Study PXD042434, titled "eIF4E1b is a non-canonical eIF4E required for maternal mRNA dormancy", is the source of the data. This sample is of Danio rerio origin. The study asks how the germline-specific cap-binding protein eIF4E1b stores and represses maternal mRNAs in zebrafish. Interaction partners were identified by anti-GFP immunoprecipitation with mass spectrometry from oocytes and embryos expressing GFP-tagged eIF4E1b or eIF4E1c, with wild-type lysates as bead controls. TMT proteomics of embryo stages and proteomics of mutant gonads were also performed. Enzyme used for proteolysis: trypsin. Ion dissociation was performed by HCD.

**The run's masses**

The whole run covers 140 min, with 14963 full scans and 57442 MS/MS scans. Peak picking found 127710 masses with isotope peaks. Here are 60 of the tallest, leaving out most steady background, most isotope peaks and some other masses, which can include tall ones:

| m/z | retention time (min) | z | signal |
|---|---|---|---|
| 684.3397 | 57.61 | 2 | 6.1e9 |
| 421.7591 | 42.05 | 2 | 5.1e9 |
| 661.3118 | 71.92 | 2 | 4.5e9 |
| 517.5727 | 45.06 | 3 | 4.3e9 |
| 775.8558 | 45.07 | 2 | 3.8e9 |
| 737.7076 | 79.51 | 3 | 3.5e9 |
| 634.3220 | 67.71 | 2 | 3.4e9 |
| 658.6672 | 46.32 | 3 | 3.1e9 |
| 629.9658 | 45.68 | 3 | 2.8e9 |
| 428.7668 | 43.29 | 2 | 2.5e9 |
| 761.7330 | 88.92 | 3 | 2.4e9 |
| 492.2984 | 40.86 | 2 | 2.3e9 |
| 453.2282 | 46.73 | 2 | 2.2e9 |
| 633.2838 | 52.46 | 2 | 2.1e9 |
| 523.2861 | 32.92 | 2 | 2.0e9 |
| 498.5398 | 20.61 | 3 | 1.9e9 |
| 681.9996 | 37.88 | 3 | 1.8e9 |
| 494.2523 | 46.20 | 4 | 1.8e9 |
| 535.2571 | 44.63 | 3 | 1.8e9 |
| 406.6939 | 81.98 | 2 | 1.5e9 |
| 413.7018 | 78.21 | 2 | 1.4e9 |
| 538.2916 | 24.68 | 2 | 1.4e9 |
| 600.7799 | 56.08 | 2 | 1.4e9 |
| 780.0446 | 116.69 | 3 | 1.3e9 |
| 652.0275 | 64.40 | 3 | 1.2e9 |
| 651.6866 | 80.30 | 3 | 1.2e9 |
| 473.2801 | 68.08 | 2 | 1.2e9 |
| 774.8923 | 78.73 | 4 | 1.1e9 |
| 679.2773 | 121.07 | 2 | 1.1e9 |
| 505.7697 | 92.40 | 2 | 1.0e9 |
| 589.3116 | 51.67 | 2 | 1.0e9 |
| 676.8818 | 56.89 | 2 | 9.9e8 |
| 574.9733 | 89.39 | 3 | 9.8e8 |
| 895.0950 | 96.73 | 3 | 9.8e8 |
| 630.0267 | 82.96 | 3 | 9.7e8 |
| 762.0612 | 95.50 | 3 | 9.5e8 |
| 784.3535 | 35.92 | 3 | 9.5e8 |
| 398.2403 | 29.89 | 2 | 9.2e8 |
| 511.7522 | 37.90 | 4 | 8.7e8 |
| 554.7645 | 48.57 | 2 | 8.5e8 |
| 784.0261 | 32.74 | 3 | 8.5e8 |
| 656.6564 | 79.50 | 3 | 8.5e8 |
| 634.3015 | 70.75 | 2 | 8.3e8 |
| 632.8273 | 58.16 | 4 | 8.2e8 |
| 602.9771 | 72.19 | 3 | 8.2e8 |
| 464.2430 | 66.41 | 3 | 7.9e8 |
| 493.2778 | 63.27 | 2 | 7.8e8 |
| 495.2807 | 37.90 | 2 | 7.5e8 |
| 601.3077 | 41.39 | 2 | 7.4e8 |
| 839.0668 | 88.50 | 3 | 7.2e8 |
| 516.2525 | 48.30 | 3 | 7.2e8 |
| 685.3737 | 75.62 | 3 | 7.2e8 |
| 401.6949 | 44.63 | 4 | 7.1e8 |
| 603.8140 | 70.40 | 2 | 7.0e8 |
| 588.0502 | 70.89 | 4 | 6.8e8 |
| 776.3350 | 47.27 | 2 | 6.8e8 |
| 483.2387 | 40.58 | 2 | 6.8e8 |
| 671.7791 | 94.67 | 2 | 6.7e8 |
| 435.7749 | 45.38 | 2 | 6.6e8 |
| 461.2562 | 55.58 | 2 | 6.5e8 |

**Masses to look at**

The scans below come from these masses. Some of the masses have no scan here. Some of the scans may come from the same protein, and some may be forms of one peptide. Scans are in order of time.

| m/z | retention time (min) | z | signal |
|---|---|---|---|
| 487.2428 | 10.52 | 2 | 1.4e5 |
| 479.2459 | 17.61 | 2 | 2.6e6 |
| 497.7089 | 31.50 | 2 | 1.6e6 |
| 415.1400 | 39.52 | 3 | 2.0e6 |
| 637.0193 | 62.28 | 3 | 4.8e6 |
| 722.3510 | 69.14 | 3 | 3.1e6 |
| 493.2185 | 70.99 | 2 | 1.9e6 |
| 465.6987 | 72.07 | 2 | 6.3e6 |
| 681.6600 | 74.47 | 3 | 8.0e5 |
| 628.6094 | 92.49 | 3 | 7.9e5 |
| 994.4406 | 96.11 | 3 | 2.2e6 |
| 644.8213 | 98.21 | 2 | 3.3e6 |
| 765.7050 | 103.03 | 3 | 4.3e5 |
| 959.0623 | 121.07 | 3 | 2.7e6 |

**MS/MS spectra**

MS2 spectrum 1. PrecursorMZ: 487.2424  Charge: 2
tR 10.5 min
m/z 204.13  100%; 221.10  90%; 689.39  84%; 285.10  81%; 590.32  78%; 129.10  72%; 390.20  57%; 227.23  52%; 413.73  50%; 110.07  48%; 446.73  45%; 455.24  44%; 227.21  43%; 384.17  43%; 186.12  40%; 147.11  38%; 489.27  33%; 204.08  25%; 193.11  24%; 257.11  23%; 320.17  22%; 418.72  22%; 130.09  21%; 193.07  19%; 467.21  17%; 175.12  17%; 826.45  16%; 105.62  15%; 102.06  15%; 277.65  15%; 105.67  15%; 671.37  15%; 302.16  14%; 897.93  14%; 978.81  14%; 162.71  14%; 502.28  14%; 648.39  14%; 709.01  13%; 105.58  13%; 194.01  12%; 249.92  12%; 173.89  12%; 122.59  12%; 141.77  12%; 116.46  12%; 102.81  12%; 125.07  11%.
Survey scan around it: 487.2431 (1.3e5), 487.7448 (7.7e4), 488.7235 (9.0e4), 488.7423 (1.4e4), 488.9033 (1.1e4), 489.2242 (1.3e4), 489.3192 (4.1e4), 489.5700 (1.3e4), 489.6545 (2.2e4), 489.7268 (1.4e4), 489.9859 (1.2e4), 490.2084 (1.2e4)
Proposed peptide: M(+15.99)HVTVGEGK 99%
Peaks accounted for:
immonium E: 102.06
immonium H: 110.07
y1-H2O: 129.10
y1-NH3: 130.09
y1: 147.11
y2-H2O: 186.12
y2: 204.13
b2-CH4SO: 221.10
a2: 257.11
b2: 285.10
b3-CH4SO: 320.17
b3: 384.17
y4: 390.20
y8++: 413.73
p-CH4SO++: 455.24
b4-H2O: 467.21
y5: 489.27
y6: 590.32
y7-H2O: 671.37
y7: 689.39
y8: 826.45

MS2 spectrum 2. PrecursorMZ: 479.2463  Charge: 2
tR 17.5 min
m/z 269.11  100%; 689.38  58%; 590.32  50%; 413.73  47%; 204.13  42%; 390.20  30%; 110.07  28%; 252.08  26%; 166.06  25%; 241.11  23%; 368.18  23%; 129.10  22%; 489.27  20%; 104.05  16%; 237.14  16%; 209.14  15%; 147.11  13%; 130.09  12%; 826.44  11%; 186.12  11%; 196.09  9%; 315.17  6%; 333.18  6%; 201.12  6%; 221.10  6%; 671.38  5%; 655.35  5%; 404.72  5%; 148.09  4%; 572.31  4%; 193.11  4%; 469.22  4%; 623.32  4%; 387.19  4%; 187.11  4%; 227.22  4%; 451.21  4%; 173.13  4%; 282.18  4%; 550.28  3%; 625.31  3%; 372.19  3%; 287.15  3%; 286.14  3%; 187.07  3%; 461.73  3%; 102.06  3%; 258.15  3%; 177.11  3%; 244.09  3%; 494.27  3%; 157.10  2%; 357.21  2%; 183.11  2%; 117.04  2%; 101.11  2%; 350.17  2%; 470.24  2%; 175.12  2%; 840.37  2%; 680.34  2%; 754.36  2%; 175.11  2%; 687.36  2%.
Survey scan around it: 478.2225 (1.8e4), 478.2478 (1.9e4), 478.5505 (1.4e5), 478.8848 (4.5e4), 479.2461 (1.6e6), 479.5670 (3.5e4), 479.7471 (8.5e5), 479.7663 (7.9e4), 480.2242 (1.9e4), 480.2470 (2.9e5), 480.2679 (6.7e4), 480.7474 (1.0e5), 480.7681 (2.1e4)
Relative to scan 1, the neutral mass is about 15.99 Da lighter. Shared peaks include that scan's y1, y2, y4, y5, y6, y7, y8 and y8++. Moved by the same mass: scan 1's b2 to 269.11, b3 to 368.18.
Proposed peptide: MHVTVGEGK 99%
Peaks accounted for:
immonium K: 101.11
immonium E: 102.06
immonium M: 104.05
immonium H: 110.07
y1-H2O: 129.10
y1-NH3: 130.09
y1: 147.11
internal VG: 157.10
internal VT-CO: 173.13
internal VT-H2O: 183.11
y2-H2O: 186.12
internal GE: 187.07
y2-NH3: 187.11
internal VT: 201.12
y2: 204.13
internal HV-CO: 209.14
internal HV: 237.14
a2: 241.11
internal GEG: 244.09
internal TVG: 258.15
b2: 269.11
internal VGE: 286.14
y6-NH3++: 287.15
y3-H2O: 315.17
y3: 333.18
b3-H2O: 350.17
internal VTVG: 357.21
b3: 368.18
y4-H2O: 372.19
internal TVGE: 387.19
y4: 390.20
y8-H2O++: 404.72
y8++: 413.73
b4-H2O: 451.21
b4: 469.22
p-H2O++: 470.24
y5: 489.27
b5-H2O: 550.28
y6-H2O: 572.31
y6: 590.32
b6: 625.31
y7-H2O: 671.38
y7: 689.38
b7: 754.36
y8: 826.44

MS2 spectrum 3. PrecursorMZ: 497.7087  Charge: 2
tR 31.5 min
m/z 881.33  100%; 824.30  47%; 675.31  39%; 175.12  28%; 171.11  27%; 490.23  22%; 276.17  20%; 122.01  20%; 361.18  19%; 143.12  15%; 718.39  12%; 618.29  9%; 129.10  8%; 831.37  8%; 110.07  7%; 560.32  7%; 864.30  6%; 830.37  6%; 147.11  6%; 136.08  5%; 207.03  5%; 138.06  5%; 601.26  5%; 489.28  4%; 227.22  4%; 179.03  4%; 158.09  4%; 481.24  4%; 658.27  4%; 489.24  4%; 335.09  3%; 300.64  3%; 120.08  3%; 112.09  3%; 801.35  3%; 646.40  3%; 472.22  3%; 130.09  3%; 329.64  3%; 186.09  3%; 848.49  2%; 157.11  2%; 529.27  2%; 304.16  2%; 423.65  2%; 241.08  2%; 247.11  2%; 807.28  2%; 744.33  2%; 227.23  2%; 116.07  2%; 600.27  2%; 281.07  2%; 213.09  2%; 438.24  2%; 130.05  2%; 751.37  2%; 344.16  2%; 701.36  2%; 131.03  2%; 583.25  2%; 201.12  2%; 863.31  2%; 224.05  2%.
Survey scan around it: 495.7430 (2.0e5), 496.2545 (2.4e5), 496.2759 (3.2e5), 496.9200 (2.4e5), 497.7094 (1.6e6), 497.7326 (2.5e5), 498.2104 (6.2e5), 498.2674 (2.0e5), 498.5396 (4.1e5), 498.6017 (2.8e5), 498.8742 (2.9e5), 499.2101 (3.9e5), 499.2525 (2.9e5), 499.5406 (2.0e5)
Proposed peptide: LGC[+45.9877]GQEGER 90%
Peaks accounted for:
immonium R-NH3: 112.09
a2: 143.12
y1-H2O: 157.11
y1-NH3: 158.09
b2: 171.11
y1: 175.12
internal GC[+45.9877]-CO: 179.03
internal GQ: 186.09
internal GC[+45.9877]: 207.03
y5-H2O++: 300.64
y2: 304.16
y6-NH3++: 329.64
internal C[+45.9877]GQ: 335.09
y3-NH3: 344.16
y3: 361.18
y4-H2O: 472.22
y4: 490.23
y5-H2O: 600.27
y5-NH3: 601.26
y5: 618.29
y6: 675.31
y7-NH3: 807.28
y7: 824.30
y8-H2O: 863.31
y8-NH3: 864.30
y8: 881.33

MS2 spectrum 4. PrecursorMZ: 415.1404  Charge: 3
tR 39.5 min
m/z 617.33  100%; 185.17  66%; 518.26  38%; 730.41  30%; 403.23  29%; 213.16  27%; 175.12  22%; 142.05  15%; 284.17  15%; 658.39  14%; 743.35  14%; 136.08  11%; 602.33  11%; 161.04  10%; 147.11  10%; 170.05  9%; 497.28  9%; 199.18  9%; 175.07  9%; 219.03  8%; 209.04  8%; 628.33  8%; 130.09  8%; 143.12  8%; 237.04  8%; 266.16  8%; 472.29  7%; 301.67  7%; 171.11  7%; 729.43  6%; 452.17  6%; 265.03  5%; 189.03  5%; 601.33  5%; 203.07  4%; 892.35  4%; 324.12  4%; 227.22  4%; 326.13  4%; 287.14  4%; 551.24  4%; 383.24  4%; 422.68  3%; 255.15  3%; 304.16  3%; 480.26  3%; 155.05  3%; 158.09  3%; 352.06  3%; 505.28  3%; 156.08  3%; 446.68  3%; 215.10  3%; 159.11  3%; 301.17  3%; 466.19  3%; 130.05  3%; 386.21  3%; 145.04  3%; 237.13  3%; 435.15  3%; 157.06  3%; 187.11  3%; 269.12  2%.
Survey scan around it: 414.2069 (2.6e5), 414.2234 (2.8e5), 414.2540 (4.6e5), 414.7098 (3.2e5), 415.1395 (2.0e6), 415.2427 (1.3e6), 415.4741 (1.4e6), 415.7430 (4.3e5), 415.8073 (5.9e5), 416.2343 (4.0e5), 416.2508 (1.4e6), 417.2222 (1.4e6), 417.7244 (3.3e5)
Proposed peptide: C[+45.9877]DSC[+45.9877]DMNVHK 90%
Peaks accounted for:
y1-NH3: 130.09
y1: 147.11
a2: 237.04
b2: 265.03
y2-H2O: 266.16
y2: 284.17
b3: 352.06
y3: 383.24
y7++: 446.68
y4-NH3: 480.26
y4: 497.28
y5: 628.33
y6: 743.35
y7: 892.35

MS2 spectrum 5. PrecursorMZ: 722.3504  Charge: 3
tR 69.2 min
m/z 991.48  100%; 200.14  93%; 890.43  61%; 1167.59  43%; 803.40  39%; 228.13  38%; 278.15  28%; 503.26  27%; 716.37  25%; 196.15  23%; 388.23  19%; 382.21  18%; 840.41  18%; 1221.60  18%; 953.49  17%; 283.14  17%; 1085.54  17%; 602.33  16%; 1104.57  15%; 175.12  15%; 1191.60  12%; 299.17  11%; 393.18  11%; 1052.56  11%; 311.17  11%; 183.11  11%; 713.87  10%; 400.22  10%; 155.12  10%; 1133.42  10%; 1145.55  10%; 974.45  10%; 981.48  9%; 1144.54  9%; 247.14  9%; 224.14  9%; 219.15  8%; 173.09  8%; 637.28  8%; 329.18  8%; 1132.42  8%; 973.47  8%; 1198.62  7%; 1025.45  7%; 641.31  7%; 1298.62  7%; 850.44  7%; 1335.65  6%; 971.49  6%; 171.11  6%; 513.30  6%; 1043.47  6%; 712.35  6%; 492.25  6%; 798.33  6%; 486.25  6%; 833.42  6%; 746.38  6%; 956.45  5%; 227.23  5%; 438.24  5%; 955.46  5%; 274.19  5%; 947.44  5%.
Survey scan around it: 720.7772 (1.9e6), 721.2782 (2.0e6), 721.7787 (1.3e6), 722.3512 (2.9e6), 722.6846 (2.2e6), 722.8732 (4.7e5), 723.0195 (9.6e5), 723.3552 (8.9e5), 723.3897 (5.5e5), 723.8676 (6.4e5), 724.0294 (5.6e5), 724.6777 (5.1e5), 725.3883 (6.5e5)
Proposed peptide: NITALDDSGSSITSSNVDNVR 99%
Peaks accounted for:
internal TA: 173.09
y1: 175.12
a2: 200.14
b2: 228.13
y2: 274.19
b3-H2O: 311.17
b3: 329.18
b4-H2O: 382.21
y3: 388.23
b4: 400.22
y4: 503.26
b5: 513.30
y5: 602.33
y6: 716.37
y7: 803.40
y8: 890.43
y9-H2O: 973.47
b10: 974.45
y9: 991.48
b11-H2O: 1043.47
y10: 1104.57
y11: 1191.60
y13: 1335.65
Further peaks fit a co-eluting peptide: GLQYMQGGVASGFK/2 at m/z 721.86, with b2 171.11, b3 299.17, y4 438.24, y9 850.44, y10 981.48, y11 1144.54

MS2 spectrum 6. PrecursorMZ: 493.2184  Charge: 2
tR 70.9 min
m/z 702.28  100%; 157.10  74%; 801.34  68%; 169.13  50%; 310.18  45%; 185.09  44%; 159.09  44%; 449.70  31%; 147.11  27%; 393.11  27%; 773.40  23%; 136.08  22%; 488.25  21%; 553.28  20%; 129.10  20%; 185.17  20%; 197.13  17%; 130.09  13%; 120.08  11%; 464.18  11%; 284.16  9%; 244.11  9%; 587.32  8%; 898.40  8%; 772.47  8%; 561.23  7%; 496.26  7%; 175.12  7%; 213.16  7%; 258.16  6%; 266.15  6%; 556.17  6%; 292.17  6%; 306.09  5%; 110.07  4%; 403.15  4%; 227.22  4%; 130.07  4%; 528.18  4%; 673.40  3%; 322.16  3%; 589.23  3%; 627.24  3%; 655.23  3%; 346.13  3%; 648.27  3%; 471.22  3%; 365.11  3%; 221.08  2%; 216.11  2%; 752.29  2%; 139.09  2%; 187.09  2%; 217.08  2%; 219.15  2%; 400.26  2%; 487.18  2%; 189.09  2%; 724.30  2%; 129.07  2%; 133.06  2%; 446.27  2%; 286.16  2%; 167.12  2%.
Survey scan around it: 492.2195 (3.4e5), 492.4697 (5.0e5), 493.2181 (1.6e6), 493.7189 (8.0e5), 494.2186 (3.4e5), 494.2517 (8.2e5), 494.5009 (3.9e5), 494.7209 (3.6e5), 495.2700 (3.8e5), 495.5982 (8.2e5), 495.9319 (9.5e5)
Proposed peptide: SPVC[+45.9877]GWYK 90%
Peaks accounted for:
y1-H2O: 129.10
y1-NH3: 130.09
immonium Y: 136.08
y1: 147.11
a2: 157.10
immonium W: 159.09
internal PV-CO: 169.13
b2: 185.09
internal PV: 197.13
internal GW-CO: 216.11
internal GW: 244.11
b3-H2O: 266.15
b3: 284.16
y2-H2O: 292.17
internal VC[+45.9877]G: 306.09
y2: 310.18
internal PVC[+45.9877]: 346.13
internal C[+45.9877]GW: 393.11
internal PVC[+45.9877]G: 403.15
y7++: 449.70
y3: 496.26
y4: 553.28
internal C[+45.9877]GWY: 556.17
internal PVC[+45.9877]GW: 589.23
y5: 702.28
internal PVC[+45.9877]GWY: 752.29
y6: 801.34
y7: 898.40

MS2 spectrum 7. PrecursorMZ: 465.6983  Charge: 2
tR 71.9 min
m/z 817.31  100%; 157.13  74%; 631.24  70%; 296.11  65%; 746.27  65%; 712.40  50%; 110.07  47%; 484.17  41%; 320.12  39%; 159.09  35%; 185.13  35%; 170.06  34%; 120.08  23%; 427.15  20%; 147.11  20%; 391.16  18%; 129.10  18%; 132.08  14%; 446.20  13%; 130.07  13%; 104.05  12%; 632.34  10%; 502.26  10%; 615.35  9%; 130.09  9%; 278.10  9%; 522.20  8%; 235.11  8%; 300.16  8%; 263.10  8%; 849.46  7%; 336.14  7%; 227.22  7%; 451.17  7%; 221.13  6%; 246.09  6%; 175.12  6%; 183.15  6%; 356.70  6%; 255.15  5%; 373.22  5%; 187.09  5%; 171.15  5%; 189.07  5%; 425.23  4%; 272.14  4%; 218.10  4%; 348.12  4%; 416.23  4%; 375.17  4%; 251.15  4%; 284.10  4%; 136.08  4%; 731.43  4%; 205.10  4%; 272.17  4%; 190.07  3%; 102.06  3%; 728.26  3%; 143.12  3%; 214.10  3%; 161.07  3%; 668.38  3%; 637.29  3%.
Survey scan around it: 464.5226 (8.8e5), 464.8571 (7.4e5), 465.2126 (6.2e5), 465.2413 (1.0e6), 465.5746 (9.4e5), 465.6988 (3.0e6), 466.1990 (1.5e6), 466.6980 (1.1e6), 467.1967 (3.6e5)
Proposed peptide: IADFGMC[+45.9877]K 90%
Peaks accounted for:
immonium M: 104.05
immonium F: 120.08
y1-H2O: 129.10
y1-NH3: 130.09
y1: 147.11
a2: 157.13
internal GM-CO: 161.07
b2: 185.13
internal GM: 189.07
internal FG: 205.10
internal DF-CO: 235.11
internal DF: 263.10
y2-H2O: 278.10
y2: 296.11
b3: 300.16
internal DFG: 320.12
internal FGM: 336.14
internal ADFG: 391.16
y3: 427.15
internal DFGM: 451.17
y4: 484.17
y5: 631.24
y6-H2O: 728.26
y6: 746.27
y7: 817.31

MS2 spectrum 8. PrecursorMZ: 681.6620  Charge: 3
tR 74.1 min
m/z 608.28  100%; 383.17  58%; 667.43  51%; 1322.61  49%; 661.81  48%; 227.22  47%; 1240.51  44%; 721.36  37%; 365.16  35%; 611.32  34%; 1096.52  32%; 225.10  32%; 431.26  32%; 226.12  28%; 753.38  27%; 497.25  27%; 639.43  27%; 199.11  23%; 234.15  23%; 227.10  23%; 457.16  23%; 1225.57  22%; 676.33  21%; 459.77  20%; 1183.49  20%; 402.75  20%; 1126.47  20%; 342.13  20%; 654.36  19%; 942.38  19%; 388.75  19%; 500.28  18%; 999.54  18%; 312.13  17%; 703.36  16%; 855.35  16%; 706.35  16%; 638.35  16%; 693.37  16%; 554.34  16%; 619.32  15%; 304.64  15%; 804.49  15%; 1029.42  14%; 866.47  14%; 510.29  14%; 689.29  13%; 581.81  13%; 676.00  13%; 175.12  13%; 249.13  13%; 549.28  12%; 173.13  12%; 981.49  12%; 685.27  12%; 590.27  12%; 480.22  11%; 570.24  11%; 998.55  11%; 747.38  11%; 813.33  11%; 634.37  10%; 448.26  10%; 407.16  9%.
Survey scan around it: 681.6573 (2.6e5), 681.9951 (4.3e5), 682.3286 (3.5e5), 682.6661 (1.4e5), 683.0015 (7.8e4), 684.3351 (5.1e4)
Proposed peptide: SHSAPQIPEDDIDQYLSK 99%
Peaks accounted for:
internal PE-CO: 199.11
b2: 225.10
internal PQ: 226.12
internal PE: 227.10
y2: 234.15
b6++: 304.64
b3: 312.13
internal PED: 342.13
b4-H2O: 365.16
b4: 383.17
internal DQY: 407.16
internal PEDD: 457.16
b5: 480.22
y4: 510.29
internal PEDDI: 570.24
b6-H2O: 590.27
b6: 608.28
y5: 638.35
y11++: 661.81
internal PEDDID: 685.27
a7: 693.37
b7-H2O: 703.36
b7: 721.36
y6: 753.38
y7: 866.47
y8: 981.49
y9: 1096.52
y10: 1225.57
y11: 1322.61

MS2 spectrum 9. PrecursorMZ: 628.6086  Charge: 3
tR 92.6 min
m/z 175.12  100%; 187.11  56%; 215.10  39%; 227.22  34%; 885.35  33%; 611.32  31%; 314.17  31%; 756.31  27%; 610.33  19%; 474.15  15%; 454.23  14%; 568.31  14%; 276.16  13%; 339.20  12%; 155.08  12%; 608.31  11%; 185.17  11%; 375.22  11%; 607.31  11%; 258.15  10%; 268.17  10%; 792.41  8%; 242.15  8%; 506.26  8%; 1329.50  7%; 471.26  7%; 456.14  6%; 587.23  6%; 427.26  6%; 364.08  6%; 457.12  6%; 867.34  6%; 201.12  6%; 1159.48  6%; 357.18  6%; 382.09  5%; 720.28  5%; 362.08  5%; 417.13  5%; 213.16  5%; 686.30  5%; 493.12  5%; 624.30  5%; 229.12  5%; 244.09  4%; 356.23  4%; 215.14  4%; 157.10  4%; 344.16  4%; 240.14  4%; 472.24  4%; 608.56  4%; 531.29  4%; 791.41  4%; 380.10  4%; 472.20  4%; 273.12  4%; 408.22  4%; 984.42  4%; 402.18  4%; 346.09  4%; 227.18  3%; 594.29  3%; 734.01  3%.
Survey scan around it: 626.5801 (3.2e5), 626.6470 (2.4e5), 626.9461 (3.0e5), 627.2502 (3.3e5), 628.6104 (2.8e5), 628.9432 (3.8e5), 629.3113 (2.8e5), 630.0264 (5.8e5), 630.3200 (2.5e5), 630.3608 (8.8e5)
Proposed peptide: DVVIQDDDVEC[+45.9877]TMVEK 90%
Peaks accounted for:
a2: 187.11
b2: 215.10
y2-H2O: 258.15
y2: 276.16
b3: 314.17
internal DDD: 346.09
internal IQD: 357.18
internal EC[+45.9877]T-H2O: 362.08
internal C[+45.9877]TM-H2O: 364.08
y3: 375.22
internal EC[+45.9877]T: 380.10
internal C[+45.9877]TM: 382.09
b4: 427.26
internal IQDD: 472.20
internal QDDD: 474.15
y4: 506.26
y5: 607.31
y12-H2O++: 720.28
y6: 756.31
y7-H2O: 867.34
y7: 885.35
y8: 984.42
y11: 1329.50

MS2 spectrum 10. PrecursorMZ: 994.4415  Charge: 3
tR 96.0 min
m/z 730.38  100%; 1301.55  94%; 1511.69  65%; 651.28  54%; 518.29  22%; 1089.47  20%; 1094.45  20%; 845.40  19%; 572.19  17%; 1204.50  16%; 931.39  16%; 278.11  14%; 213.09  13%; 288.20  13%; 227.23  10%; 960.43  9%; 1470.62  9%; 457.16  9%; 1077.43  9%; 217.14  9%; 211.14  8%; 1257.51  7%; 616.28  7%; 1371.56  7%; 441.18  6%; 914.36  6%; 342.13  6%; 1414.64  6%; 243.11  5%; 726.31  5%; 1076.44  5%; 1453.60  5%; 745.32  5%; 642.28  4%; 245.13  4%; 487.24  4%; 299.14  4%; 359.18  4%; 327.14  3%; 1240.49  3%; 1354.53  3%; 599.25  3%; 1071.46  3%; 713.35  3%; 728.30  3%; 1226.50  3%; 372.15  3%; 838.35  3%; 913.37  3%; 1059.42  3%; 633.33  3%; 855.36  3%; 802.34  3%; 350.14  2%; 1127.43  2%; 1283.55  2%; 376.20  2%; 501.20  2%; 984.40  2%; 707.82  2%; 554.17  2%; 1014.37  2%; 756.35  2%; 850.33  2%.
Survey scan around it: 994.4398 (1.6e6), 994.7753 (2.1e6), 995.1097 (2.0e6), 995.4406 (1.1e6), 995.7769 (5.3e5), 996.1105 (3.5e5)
Proposed peptide: MLNQEEGEYYNVPIPDEDDPDTELR 99%
Peaks accounted for:
internal PI: 211.14
internal PD: 213.09
a2: 217.14
internal NQ: 243.11
b2: 245.13
internal YN: 278.11
y2: 288.20
internal YY-CO: 299.14
internal YY: 327.14
internal PDE: 342.13
internal GEY: 350.14
b3: 359.18
internal NQE: 372.15
internal YYN: 441.18
internal PDED: 457.16
b4: 487.24
internal NQEE: 501.20
y4: 518.29
internal PDEDD: 572.19
b5-NH3: 599.25
b5: 616.28
y5: 633.33
y11-H2O++: 642.28
y11++: 651.28
y12++: 707.82
y6-NH3: 713.35
b6-NH3: 728.30
y6: 730.38
b6: 745.32
y13++: 756.35
b7: 802.34
y7: 845.40
b8-H2O: 913.37
b8-NH3: 914.36
b8: 931.39
y8: 960.43
y9-H2O: 1071.46
b9-H2O: 1076.44
b9-NH3: 1077.43
y9: 1089.47
b9: 1094.45
y10: 1204.50
b10-NH3: 1240.49
b10: 1257.51
y11-H2O: 1283.55
y11: 1301.55
b11-NH3: 1354.53
b11: 1371.56
y12: 1414.64
b12-NH3: 1453.60
b12: 1470.62
y13: 1511.69

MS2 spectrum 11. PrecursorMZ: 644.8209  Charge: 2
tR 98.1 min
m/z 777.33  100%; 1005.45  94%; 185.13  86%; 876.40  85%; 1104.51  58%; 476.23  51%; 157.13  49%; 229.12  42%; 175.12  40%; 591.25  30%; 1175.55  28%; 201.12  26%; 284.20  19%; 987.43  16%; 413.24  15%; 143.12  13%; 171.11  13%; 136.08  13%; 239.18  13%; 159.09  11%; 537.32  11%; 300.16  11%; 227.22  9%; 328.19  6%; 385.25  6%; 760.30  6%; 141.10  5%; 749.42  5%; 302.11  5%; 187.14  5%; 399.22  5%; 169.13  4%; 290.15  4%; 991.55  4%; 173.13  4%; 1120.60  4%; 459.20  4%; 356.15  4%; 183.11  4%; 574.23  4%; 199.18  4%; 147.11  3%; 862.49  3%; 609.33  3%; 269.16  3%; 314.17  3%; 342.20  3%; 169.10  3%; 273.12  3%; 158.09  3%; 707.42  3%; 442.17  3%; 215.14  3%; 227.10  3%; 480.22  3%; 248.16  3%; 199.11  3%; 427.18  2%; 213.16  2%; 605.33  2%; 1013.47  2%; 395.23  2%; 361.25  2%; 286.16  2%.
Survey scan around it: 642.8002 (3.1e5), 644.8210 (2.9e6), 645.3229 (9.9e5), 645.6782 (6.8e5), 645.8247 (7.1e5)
Proposed peptide: LAVEVWDWDR 99%
Peaks accounted for:
internal AV-CO: 143.12
a2: 157.13
y1-NH3: 158.09
immonium W: 159.09
internal AV: 171.11
y1: 175.12
b2: 185.13
internal VE-CO: 201.12
internal VE: 229.12
y2-NH3: 273.12
b3: 284.20
internal VW: 286.16
y2: 290.15
internal AVE: 300.16
internal WD: 302.11
internal VEV: 328.19
a4: 385.25
b4-H2O: 395.23
internal AVEV: 399.22
b4: 413.24
y3-NH3: 459.20
y3: 476.23
y4-NH3: 574.23
y4: 591.25
y5-NH3: 760.30
y5: 777.33
y6: 876.40
y7-H2O: 987.43
y7: 1005.45
y8: 1104.51
y9: 1175.55

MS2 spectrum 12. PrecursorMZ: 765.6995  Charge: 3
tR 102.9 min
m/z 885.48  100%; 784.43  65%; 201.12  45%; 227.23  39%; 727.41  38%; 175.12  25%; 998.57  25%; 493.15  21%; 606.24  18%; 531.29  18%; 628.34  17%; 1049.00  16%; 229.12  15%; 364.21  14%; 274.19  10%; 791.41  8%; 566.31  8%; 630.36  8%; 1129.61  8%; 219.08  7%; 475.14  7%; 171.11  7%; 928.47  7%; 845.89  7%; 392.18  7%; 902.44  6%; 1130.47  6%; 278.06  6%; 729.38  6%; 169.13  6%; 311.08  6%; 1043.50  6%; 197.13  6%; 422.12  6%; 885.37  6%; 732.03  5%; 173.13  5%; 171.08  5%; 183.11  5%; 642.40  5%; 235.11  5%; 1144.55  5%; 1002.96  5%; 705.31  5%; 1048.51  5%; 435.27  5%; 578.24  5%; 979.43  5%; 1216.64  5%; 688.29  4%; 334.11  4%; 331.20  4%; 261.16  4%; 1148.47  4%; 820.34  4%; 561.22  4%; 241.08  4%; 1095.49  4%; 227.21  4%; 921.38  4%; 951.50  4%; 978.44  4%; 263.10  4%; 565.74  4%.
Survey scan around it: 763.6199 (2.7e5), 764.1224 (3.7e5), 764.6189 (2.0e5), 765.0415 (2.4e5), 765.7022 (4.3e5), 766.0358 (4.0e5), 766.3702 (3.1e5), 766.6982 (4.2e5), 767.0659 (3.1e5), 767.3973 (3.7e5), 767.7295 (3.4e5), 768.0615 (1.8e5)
Proposed peptide: SGC[+45.9877]QAIVDTGTSMITGPVQEVR 90%
Peaks accounted for:
internal PV-CO: 169.13
y1: 175.12
internal PV: 197.13
internal EV-CO: 201.12
internal SM: 219.08
internal EV: 229.12
y2: 274.19
internal C[+45.9877]Q: 278.06
y6++: 364.21
b4: 422.12
b5-H2O: 475.14
b5: 493.15
y4: 531.29
a6: 578.24
b6: 606.24
y5: 630.36
b7: 705.31
y6: 727.41
y14-H2O++: 729.38
y7: 784.43
b8: 820.34
y8: 885.48
b9: 921.38
y9: 998.57
y10: 1129.61
b12-H2O: 1148.47
y11: 1216.64

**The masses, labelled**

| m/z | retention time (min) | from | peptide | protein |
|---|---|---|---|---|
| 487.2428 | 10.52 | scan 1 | M(+15.99)HVTVGEGK | prkcaa |
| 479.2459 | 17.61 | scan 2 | MHVTVGEGK | prkcaa |
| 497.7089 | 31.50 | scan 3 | LGC[+45.9877]GQEGER | prkcaa |
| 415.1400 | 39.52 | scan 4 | C[+45.9877]DSC[+45.9877]DMNVHK | prkcaa |
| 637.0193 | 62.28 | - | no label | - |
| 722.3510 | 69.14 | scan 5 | NITALDDSGSSITSSNVDNVR | prkcaa |
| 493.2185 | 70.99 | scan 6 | SPVC[+45.9877]GWYK | prkcaa |
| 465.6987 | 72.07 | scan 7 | IADFGMC[+45.9877]K | prkcaa |
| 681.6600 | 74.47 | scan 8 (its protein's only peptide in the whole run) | SHSAPQIPEDDIDQYLSK | nploc4 (rests on one peptide) |
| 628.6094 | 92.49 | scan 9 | DVVIQDDDVEC[+45.9877]TMVEK | prkcaa |
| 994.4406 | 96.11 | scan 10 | MLNQEEGEYYNVPIPDEDDPDTELR | prkcaa |
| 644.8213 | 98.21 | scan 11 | LAVEVWDWDR | prkcaa |
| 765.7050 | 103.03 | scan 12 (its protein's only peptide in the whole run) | SGC[+45.9877]QAIVDTGTSMITGPVQEVR | napsa (rests on one peptide) |
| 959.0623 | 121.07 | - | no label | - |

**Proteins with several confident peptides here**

- Scans 1, 2, 3, 4, 5, 6, 7, 9, 10 and 11: 9 peptides of Protein kinase C (prkcaa, A0A8M9PM31). These scans cover residues 130-139, 171-179, 238-247, 267-299, 322-342, 380-395, 486-493 and 588-596 of its 679 residues.